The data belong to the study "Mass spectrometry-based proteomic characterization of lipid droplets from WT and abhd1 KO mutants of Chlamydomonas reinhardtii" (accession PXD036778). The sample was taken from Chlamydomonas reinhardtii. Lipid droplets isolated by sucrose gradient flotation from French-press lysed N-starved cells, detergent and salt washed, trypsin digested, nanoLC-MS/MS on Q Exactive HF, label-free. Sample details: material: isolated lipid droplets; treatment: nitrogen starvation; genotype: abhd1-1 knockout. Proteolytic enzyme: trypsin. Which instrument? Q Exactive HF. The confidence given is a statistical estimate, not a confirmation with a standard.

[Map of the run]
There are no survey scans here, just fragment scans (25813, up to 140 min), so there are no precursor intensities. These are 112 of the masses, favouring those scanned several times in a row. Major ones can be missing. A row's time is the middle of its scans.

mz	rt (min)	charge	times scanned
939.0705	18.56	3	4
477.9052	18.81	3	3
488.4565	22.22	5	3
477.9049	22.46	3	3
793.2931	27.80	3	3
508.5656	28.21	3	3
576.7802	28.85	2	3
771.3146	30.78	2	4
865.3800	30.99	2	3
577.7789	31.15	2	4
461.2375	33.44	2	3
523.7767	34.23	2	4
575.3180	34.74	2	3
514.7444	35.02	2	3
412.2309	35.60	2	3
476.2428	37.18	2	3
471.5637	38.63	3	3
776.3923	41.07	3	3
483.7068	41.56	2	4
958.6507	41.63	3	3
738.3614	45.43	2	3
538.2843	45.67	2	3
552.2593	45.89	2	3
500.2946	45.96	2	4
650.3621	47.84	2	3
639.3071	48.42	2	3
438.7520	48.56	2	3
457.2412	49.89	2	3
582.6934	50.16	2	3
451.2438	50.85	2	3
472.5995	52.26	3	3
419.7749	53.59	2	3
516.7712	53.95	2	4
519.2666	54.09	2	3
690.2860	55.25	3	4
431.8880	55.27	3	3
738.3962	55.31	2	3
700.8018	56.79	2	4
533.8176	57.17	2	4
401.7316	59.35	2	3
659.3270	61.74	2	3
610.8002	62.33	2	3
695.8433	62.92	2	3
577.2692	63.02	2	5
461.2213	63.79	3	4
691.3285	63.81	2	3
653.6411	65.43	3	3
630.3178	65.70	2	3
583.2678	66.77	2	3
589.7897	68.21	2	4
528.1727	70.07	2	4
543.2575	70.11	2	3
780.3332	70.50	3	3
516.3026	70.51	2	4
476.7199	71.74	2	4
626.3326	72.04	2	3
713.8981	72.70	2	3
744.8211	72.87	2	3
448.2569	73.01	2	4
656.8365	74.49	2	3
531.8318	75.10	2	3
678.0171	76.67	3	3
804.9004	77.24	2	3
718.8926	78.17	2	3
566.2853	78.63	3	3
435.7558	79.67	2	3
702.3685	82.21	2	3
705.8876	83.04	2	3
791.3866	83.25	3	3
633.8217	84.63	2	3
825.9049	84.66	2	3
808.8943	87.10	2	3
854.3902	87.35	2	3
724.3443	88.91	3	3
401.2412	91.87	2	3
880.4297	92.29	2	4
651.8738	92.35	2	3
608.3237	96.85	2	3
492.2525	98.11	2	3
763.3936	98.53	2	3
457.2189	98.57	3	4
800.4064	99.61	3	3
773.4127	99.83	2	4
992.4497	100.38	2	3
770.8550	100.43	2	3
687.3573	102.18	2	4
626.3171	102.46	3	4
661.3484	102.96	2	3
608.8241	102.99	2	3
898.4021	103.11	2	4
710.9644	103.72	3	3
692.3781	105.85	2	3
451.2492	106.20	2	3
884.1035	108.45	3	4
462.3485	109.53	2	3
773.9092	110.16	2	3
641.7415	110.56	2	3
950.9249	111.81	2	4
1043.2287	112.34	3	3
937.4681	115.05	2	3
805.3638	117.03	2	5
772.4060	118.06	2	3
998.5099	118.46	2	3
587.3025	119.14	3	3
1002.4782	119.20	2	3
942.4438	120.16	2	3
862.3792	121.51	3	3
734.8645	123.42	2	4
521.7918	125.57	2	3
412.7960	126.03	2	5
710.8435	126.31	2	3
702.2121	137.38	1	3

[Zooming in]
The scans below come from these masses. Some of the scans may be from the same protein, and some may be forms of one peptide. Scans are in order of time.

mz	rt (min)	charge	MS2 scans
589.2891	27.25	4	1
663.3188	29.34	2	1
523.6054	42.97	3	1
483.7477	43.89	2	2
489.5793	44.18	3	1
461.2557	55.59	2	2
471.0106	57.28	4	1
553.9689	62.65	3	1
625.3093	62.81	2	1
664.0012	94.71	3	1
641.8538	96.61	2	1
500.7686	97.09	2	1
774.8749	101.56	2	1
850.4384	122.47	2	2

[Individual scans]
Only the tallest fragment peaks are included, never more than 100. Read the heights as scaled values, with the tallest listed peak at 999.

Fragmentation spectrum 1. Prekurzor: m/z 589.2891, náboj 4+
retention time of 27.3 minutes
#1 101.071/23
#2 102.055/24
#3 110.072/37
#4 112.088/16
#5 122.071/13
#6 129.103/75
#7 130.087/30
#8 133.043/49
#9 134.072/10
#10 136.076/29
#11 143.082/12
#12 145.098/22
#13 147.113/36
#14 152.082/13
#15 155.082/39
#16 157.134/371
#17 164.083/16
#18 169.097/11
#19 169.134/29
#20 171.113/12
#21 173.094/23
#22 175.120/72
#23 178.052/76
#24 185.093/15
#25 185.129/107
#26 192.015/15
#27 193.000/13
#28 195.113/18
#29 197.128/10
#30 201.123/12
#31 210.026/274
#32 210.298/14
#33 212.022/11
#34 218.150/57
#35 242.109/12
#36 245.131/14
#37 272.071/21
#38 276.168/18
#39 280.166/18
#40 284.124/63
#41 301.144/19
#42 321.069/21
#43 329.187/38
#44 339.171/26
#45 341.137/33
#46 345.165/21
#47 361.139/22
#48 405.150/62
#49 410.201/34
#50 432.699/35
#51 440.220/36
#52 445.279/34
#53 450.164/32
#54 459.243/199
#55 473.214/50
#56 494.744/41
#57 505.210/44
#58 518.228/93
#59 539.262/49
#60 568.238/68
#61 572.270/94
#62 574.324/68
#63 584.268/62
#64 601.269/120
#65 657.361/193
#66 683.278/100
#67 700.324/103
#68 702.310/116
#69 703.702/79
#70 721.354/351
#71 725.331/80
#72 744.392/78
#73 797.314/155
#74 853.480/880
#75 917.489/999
Matched peaks: y1 at 147.113 | y2 at 218.150 | y4 at 445.279 | y5 at 574.324 | y6 at 721.354 | y8 at 917.489 | y8++ at 459.243 | y13++ at 744.392 | y18+++ at 700.324 | b2 at 185.129 | y1-H2O at 129.103 | y1-NH3 at 130.087 | y2-NH3 at 201.123 | y6-CH4SO at 657.361 | y8-CH4SO at 853.480 | a2 at 157.134 | int. AT-CO at 145.098 | int. AT-H2O at 155.082 | int. PV-CO at 169.134 | int. VA at 171.113 | int. AT at 173.094 | int. PV at 197.128 | int. PVM[+15.9949]EQ at 601.269 | Imm-Q at 101.071 | Imm-E at 102.055 | Imm-H at 110.072
Best match: AIATEEHDNKQAEPVM[+15.9949]EQVAK, 90%

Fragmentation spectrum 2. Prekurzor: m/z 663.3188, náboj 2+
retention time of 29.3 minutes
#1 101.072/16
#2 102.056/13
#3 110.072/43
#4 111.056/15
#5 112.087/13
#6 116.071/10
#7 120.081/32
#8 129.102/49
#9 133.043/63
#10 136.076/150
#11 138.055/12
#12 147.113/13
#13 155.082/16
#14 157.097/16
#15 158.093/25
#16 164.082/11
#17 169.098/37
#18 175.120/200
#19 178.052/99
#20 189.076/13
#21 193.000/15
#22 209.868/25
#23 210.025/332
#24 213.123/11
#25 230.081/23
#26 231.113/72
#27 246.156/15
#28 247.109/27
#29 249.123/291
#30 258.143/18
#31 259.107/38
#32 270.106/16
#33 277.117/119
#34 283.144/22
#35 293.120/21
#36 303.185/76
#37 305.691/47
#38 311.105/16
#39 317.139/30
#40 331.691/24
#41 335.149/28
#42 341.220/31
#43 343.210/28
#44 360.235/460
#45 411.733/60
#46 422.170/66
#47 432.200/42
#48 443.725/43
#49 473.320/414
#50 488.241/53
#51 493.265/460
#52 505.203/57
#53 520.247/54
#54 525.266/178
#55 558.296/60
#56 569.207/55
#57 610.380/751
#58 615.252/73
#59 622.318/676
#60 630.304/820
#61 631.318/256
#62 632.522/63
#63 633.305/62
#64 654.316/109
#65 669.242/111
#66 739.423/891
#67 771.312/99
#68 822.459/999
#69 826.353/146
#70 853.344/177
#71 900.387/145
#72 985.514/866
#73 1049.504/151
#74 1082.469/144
Matched peaks: y1 at 175.120 | y3 at 360.235 | y4 at 473.320 | y5 at 610.380 | y5++ at 305.691 | y6 at 739.423 | y7++ at 443.725 | y8 at 1049.504 | y8++ at 525.266 | b2 at 277.117 | y1-NH3 at 158.093 | y3-NH3 at 343.210 | y7-CH4SO at 822.459 | y7-CH4SO++ at 411.733 | y8-CH4SO++ at 493.265 | b2-H2O at 259.107 | b3-H2O at 422.170 | b4-H2O at 569.207 | a1 at 102.056 | a2 at 249.123 | precursor-CH4SO++ at 631.318 | precursor-H2O++ at 654.316 | Imm-H at 110.072 | Imm-R-NH3 at 112.087 | Imm-F at 120.081 | Imm-Y at 136.076
Best match: EFYM[+15.9949]EHIGKR, 99%

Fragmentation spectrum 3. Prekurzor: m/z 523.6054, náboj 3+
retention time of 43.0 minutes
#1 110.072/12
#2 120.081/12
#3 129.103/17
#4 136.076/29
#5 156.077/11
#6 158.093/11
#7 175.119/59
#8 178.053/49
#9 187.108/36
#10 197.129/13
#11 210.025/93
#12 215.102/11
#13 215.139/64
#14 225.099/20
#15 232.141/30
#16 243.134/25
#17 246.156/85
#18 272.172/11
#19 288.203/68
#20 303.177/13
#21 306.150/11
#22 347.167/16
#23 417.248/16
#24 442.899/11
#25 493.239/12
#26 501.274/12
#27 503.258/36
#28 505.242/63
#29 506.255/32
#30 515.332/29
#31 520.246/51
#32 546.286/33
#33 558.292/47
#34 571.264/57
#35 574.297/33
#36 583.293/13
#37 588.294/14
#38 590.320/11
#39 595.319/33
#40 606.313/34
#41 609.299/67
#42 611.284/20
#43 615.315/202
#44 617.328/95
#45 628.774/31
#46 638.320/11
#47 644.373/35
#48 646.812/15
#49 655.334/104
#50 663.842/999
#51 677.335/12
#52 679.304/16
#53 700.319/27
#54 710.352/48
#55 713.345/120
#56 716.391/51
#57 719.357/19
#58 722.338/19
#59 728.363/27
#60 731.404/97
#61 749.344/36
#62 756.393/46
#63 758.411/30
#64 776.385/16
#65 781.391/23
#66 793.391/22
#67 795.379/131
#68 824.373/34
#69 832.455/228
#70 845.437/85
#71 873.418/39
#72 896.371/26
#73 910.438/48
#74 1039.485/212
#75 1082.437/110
Matched peaks: y1 at 175.119 | y2 at 288.203 | y3 at 417.248 | y4 at 546.286 | y5 at 617.328 | y6 at 716.391 | y7 at 845.437 | y8++ at 501.274 | y9++ at 558.292 | y10++ at 615.315 | y11++ at 663.842 | y11+++ at 442.899 | y12++ at 728.363 | b2 at 243.134 | y1-NH3 at 158.093 | y10-H2O++ at 606.313 | y11-NH3++ at 655.334 | y12-H2O++ at 719.357 | b9-H2O++ at 503.258 | a2 at 215.139
Best match: LEPNNREVAEELR, 99%

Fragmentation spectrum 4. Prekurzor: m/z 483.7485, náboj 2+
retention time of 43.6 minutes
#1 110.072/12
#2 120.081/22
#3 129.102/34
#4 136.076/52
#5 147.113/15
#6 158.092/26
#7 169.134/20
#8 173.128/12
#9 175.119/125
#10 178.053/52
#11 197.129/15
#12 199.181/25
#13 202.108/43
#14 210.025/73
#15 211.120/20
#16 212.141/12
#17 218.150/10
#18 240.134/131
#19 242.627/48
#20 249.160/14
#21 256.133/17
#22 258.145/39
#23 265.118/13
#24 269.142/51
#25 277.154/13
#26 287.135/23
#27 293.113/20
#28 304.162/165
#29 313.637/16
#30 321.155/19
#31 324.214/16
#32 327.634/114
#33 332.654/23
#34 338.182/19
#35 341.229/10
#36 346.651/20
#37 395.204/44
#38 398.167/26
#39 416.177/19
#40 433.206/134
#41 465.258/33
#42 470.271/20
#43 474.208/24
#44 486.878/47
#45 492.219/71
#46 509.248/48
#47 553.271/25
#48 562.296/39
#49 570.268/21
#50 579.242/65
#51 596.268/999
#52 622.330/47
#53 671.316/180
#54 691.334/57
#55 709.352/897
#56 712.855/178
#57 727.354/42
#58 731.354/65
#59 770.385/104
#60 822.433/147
Matched peaks: y1 at 175.119 | y2 at 304.162 | y3 at 433.206 | y4 at 596.268 | y5 at 709.352 | y6 at 822.433 | b3 at 258.145 | y1-NH3 at 158.092 | y2-NH3 at 287.135 | y3-NH3 at 416.177 | y4-NH3 at 579.242 | y5-H2O at 691.334 | b3-H2O at 240.134 | int. LY-CO at 249.160 | int. YE-CO at 265.118 | int. LY at 277.154 | int. YE at 293.113 | Imm-Y at 136.076
Best match: GSLLYEER, 99%

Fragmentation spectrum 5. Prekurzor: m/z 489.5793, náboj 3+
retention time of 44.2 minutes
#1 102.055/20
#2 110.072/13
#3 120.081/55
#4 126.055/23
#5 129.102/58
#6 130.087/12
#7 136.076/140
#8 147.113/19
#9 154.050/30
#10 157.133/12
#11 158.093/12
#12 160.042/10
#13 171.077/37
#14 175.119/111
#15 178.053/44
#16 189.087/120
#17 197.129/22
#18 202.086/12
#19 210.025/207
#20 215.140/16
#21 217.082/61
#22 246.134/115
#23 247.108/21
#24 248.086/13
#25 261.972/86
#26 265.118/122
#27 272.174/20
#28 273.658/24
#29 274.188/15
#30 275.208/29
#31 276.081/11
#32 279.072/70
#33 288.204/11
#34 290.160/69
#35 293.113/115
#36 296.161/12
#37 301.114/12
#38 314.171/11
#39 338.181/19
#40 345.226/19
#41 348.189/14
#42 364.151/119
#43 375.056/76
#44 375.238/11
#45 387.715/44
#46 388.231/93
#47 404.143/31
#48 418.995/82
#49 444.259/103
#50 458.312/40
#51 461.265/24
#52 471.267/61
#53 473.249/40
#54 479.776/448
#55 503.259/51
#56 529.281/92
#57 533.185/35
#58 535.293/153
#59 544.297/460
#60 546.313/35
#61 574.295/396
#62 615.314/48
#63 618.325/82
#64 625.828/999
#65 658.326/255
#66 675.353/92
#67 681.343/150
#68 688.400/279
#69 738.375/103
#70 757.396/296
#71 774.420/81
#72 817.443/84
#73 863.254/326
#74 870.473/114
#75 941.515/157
Matched peaks: none
Best match: no confident match

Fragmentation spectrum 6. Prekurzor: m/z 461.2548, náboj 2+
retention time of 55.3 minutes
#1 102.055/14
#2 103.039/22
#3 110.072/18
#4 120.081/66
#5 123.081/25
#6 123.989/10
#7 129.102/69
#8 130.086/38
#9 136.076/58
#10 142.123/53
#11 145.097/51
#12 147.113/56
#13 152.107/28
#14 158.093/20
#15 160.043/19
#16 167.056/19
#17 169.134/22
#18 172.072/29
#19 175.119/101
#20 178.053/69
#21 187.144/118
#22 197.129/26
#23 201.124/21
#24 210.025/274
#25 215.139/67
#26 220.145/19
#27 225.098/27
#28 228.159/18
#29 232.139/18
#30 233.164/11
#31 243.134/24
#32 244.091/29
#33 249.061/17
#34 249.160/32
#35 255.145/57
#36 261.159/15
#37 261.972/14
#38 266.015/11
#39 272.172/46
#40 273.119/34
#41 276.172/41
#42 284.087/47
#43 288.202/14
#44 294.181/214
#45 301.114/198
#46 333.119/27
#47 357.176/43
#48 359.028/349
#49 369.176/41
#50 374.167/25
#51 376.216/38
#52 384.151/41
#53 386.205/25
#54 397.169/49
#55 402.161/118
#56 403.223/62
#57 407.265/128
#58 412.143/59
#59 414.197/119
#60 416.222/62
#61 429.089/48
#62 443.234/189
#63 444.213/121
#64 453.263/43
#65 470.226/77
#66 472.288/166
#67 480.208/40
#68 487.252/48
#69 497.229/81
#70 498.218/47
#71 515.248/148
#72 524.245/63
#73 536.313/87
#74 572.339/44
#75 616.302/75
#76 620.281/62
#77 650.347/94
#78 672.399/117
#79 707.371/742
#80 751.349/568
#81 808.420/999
Matched peaks: y1 at 147.113 | y2 at 294.181 | y3 at 407.265 | y4 at 536.313 | y5 at 650.347 | y6 at 707.371 | y7 at 808.420 | b2 at 215.139 | b4 at 386.205 | b5 at 515.248 | y1-H2O at 129.102 | y1-NH3 at 130.086 | y2-H2O at 276.172 | b2-H2O at 197.129 | b4-NH3 at 369.176 | b5-H2O at 497.229 | b5-NH3 at 498.218 | a2 at 187.144 | a5 at 487.252 | int. GN at 172.072 | int. LF-CO at 233.164 | int. EL at 243.134 | int. NE at 244.091 | int. LF at 261.159 | int. TGN at 273.119 | int. GNE at 301.114 | int. NEL at 357.176 | int. TGNE at 402.161 | int. GNEL at 414.197 | Imm-E at 102.055 | Imm-F at 120.081
Best match: LTGNELFK, 99%

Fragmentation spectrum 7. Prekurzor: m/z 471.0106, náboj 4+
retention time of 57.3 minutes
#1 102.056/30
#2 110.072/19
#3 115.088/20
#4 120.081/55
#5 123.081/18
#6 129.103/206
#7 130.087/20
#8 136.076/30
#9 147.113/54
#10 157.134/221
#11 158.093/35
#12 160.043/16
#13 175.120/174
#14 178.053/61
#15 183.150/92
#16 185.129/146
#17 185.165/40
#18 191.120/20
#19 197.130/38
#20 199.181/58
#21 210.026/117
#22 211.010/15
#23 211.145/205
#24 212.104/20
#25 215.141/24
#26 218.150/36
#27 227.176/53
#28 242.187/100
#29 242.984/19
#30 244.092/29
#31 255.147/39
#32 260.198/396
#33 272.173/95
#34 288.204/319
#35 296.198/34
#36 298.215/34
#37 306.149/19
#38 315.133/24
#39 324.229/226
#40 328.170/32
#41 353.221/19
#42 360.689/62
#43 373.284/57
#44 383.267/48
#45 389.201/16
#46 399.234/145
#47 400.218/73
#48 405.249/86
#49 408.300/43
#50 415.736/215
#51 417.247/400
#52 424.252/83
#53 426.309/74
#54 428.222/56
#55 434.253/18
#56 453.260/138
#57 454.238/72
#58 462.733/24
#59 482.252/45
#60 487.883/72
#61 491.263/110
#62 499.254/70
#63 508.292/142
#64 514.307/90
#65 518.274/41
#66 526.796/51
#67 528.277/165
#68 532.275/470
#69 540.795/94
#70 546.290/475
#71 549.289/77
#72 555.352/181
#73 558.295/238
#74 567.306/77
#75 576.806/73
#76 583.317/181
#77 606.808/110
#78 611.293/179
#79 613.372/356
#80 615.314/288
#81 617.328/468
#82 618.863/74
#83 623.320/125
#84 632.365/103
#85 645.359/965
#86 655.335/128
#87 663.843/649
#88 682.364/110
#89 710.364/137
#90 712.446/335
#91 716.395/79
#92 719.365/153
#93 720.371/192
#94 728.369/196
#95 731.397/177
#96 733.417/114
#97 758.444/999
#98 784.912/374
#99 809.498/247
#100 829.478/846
Against scan 3, the neutral mass is about 312.22 Da heavier. Shared peaks include scan 3's y3, y4, y5, y6, y9++, y10++, y11++ and y12++. Moved by the same mass: that scan's b2 to 555.352 (b5 here).
Matched peaks: y1 at 175.120 | y2 at 288.204 | y3 at 417.247 | y4 at 546.290 | y5 at 617.328 | y6 at 716.395 | y9++ at 558.295 | y10++ at 615.314 | y11++ at 663.843 | y12++ at 728.369 | y13++ at 784.912 | b2 at 185.129 | b4 at 426.309 | b5 at 555.352 | b10++ at 583.317 | y1-NH3 at 158.093 | y3-H2O at 399.234 | y3-NH3 at 400.218 | y4-H2O at 528.277 | y9-H2O++ at 549.289 | y10-NH3++ at 606.808 | y11-NH3++ at 655.335 | y12-H2O++ at 719.365 | b3-NH3 at 296.198 | b4-H2O at 408.300 | a2 at 157.134 | int. PNNR at 482.252 | int. PNNRE at 611.293 | int. PNNREV at 710.364 | Imm-E at 102.056
Best match: AIKLEPNNREVAEELR, 99%
Likely co-fragmented peptide: LAILDQAAK/2 at m/z 471.79, with y1 at 147.113 | y2 at 218.150 | b3 at 298.215 | y5 at 532.275 | y6 at 645.359 | y7 at 758.444 | y8 at 829.478

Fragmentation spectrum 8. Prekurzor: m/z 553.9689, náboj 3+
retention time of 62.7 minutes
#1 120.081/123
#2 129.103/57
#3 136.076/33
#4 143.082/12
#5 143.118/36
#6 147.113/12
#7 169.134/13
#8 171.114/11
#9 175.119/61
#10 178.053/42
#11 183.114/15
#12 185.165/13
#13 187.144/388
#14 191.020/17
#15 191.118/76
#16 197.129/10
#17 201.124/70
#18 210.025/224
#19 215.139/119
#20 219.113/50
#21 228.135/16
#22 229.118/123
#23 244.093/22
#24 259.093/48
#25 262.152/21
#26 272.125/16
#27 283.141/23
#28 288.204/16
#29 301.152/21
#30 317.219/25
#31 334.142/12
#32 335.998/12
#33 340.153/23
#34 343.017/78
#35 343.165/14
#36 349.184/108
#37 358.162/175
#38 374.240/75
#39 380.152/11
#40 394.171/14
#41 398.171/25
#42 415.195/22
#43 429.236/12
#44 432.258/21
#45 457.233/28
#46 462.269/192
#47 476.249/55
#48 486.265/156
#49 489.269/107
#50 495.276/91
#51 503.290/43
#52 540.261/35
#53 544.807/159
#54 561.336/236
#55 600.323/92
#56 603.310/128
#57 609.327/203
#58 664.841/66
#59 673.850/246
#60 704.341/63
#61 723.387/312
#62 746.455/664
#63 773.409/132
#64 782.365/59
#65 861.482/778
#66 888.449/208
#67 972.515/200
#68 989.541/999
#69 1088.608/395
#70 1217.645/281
Matched peaks: y1 at 175.119 | y2 at 262.152 | y3 at 349.184 | y4 at 462.269 | y5 at 561.336 | y7 at 746.455 | y8 at 861.482 | y9 at 989.541 | y9++ at 495.276 | y10 at 1088.608 | y10++ at 544.807 | y11 at 1217.645 | y11++ at 609.327 | y12++ at 673.850 | y13++ at 723.387 | b2 at 215.139 | y9-NH3 at 972.515 | y9-H2O++ at 486.265 | y11-H2O++ at 600.323 | y12-H2O++ at 664.841 | b2-H2O at 197.129 | a2 at 187.144 | int. IS-H2O at 183.114 | int. IS at 201.124 | int. VQ at 228.135 | int. VE at 229.118 | int. QD at 244.093 | int. EE at 259.093 | int. DGK at 301.152 | int. VEE-H2O at 340.153 | int. VQD at 343.165 | int. VEE at 358.162 | int. VEEV at 457.233
Best match: TIVEEVQDGKVISSR, 99%

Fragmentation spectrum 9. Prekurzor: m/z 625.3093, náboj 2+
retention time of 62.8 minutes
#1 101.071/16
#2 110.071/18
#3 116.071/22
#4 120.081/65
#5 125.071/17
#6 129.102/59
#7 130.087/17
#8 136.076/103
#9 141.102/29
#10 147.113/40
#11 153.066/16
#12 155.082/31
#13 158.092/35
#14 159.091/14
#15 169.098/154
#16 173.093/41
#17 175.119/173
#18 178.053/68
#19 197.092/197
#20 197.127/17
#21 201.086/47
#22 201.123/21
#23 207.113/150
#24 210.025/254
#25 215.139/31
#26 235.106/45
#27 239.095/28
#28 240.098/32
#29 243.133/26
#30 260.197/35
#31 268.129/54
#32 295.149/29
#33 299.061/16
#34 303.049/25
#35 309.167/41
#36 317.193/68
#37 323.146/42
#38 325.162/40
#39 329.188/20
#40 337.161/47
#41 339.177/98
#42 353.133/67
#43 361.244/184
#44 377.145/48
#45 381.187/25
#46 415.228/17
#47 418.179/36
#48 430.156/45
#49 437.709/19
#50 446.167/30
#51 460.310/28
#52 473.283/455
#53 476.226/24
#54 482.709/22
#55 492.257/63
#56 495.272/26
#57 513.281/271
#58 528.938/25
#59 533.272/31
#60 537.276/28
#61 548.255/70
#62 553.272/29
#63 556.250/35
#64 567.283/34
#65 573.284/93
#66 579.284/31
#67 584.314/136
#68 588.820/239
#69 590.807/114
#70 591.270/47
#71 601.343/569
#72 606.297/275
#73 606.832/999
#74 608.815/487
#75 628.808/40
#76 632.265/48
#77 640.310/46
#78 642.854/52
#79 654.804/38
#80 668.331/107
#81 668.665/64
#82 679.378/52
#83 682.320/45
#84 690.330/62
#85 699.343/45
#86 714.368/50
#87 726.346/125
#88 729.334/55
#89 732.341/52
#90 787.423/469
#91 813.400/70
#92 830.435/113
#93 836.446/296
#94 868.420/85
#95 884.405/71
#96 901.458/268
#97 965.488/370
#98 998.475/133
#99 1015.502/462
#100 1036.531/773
Matched peaks: y1 at 175.119 | y3 at 317.193 | y5 at 473.283 | y6 at 601.343 | y7 at 787.423 | y8 at 901.458 | y9 at 1015.502 | b2 at 235.106 | y1-NH3 at 158.092 | y6-NH3 at 584.314 | y9-NH3 at 998.475 | y10-NH3++ at 573.284 | b4-NH3 at 446.167 | a2 at 207.113 | Imm-Q at 101.071 | Imm-F at 120.081 | Imm-W at 159.091
Best match: SFNNWQGVAAR, 99%

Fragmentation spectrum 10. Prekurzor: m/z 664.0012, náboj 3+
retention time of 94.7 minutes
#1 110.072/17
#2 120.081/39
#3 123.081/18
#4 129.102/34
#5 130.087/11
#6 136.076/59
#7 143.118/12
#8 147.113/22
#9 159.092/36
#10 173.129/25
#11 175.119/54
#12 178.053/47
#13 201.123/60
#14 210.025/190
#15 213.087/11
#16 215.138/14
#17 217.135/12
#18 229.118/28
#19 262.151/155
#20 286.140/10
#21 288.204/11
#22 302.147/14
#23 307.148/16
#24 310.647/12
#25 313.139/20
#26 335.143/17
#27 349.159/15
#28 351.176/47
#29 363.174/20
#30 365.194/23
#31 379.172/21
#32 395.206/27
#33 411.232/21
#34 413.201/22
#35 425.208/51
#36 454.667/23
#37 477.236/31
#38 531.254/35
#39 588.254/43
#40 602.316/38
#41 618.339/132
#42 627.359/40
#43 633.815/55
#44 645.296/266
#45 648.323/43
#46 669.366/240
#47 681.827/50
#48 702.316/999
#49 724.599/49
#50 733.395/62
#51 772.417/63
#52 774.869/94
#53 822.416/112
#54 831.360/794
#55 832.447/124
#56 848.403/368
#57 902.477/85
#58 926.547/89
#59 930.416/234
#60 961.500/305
Matched peaks: y1 at 175.119 | y2 at 262.151 | y5 at 531.254 | y7 at 645.296 | y8 at 702.316 | y9 at 831.360 | y10 at 930.416 | b2 at 229.118 | b8 at 961.500 | a2 at 201.123 | int. PD at 213.087 | int. VEG at 286.140 | int. YEAL at 477.236 | Imm-Y at 136.076
Best match: DLQKYEALVVEGGGGPDSR, 99%

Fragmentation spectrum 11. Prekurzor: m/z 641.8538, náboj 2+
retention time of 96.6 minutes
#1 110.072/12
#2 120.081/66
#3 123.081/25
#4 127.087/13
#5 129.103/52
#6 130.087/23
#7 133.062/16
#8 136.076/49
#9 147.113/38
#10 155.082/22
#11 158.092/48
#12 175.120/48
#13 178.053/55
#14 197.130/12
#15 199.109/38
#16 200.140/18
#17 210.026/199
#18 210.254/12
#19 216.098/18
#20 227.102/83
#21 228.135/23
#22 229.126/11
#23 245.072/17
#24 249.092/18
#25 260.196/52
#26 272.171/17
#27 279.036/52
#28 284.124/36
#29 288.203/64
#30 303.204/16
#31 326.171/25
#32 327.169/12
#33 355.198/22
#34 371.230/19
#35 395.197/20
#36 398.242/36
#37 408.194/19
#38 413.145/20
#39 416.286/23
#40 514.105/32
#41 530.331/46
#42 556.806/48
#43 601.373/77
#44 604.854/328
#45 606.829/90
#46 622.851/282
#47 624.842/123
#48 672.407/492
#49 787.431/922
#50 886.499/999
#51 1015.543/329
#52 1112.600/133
Matched peaks: y1 at 175.120 | y2 at 288.203 | y4 at 530.331 | y5 at 601.373 | y6 at 672.407 | y7 at 787.431 | y8 at 886.499 | y9 at 1015.543 | y10 at 1112.600 | y10++ at 556.806 | y1-NH3 at 158.092 | int. GP-CO at 127.087 | int. GP at 155.082 | int. PE-CO at 199.109 | int. PE at 227.102 | int. GPE at 284.124 | int. PEV at 326.171
Best match: LGPEVDAALELR, 99%

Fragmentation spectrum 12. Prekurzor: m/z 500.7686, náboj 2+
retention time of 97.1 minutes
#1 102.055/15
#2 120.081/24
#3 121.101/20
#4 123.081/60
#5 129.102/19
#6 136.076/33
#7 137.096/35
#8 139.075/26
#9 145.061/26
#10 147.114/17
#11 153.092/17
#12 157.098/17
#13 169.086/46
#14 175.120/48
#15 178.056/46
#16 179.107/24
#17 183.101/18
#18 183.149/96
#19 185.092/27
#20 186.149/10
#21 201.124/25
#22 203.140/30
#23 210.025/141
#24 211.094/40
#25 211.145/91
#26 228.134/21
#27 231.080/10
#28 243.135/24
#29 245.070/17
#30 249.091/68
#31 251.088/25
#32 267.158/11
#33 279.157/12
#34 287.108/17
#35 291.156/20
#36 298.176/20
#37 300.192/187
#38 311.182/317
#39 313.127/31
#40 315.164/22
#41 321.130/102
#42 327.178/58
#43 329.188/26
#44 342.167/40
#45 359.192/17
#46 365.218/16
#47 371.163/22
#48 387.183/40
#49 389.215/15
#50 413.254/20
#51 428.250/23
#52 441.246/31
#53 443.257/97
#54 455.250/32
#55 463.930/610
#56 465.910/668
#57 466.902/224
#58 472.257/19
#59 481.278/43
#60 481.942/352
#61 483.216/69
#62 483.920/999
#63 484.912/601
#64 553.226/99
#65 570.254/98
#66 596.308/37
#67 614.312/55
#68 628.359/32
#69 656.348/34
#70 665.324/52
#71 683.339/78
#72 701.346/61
Matched peaks: y2 at 203.140 | y3 at 300.192 | b2 at 145.061 | b4 at 387.183 | b7 at 614.312 | b8 at 701.346 | b6-H2O at 483.216 | b7-H2O at 596.308 | b8-H2O at 683.339 | a4 at 359.192 | Imm-E at 102.055
Best match: SGELGGLSPLA, 90%

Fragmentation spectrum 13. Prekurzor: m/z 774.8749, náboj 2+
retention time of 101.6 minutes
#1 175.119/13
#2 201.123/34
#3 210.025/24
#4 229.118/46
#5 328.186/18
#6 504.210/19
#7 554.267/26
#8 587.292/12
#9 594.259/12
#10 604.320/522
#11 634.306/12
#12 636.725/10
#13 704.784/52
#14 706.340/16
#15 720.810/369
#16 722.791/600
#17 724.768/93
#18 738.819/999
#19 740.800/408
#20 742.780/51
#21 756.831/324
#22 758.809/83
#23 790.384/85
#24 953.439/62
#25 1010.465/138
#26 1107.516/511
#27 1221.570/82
Matched peaks: y1 at 175.119 | y5 at 604.320 | y7 at 790.384 | y8 at 953.439 | y9 at 1010.465 | y10 at 1107.516 | y10++ at 554.267 | y11 at 1221.570 | b2 at 229.118 | b3 at 328.186 | y5-NH3 at 587.292 | a2 at 201.123 | int. PGYAD at 504.210
Best match: DLVNPGYADPFNAR, 99%

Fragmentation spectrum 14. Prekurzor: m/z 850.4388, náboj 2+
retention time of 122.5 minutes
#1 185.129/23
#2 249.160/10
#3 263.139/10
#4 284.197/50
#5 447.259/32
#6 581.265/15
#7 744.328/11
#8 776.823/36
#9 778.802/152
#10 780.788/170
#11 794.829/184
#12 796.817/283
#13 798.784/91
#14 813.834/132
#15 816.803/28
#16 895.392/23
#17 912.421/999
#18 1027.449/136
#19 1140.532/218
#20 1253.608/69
Matched peaks: y5 at 581.265 | y6 at 744.328 | y8 at 912.421 | y9 at 1027.449 | y10 at 1140.532 | y11 at 1253.608 | b2 at 185.129 | b3 at 284.197 | b4 at 447.259 | y8-NH3 at 895.392 | int. VY at 263.139
Best match: ALVYIIDPAYGYGER, 99%

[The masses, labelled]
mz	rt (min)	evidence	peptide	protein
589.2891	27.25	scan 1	AIATEEHDNKQAEPVM[+15.9949]EQVAK	peptidylprolyl isomerase (A0A2K3E1B6)
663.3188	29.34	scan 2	EFYM[+15.9949]EHIGKR	cox3
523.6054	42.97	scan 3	LEPNNREVAEELR	peptidylprolyl isomerase (A0A2K3E1B6)
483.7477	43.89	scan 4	GSLLYEER	peptidylprolyl isomerase (A0A2K3E1B6)
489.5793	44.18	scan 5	unassigned	-
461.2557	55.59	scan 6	LTGNELFK	peptidylprolyl isomerase (A0A2K3E1B6)
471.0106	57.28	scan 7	AIKLEPNNREVAEELR	peptidylprolyl isomerase (A0A2K3E1B6)
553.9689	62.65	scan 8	TIVEEVQDGKVISSR	KRT17 of Homo sapiens (or a close relative), a contaminant
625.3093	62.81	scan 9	SFNNWQGVAAR	Transmembrane 9 superfamily member (A0A2K3D1S0)
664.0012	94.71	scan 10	DLQKYEALVVEGGGGPDSR	Transmembrane 9 superfamily member (A0A2K3D1S0)
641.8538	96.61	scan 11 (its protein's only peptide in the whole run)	LGPEVDAALELR	C3H1-type domain-containing protein (A0A2K3DVB8) (rests on one peptide)
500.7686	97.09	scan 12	SGELGGLSPLA	Mitochondrial NADH:ubiquinone oxidoreductase 16 kDa subunit (Q6QAY0)
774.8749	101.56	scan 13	DLVNPGYADPFNAR	Endonuclease/exonuclease/phosphatase domain-containing protein (A0A2K3CR77)
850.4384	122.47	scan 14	ALVYIIDPAYGYGER	peptidylprolyl isomerase (A0A2K3E1B6)

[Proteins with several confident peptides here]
- Scans 1, 3, 4, 6, 7 and 14: 6 peptides of peptidylprolyl isomerase (CHLRE_02g092250v5, A0A2K3E1B6). These scans cover residues 2-22, 146-160, 196-203, 212-219 and 318-333 of its 499 residues.
- Scans 9 and 10: 2 peptides of Transmembrane 9 superfamily member (CHLRE_12g494350v5, A0A2K3D1S0). These scans cover residues 351-369 and 454-464 of its 692 residues.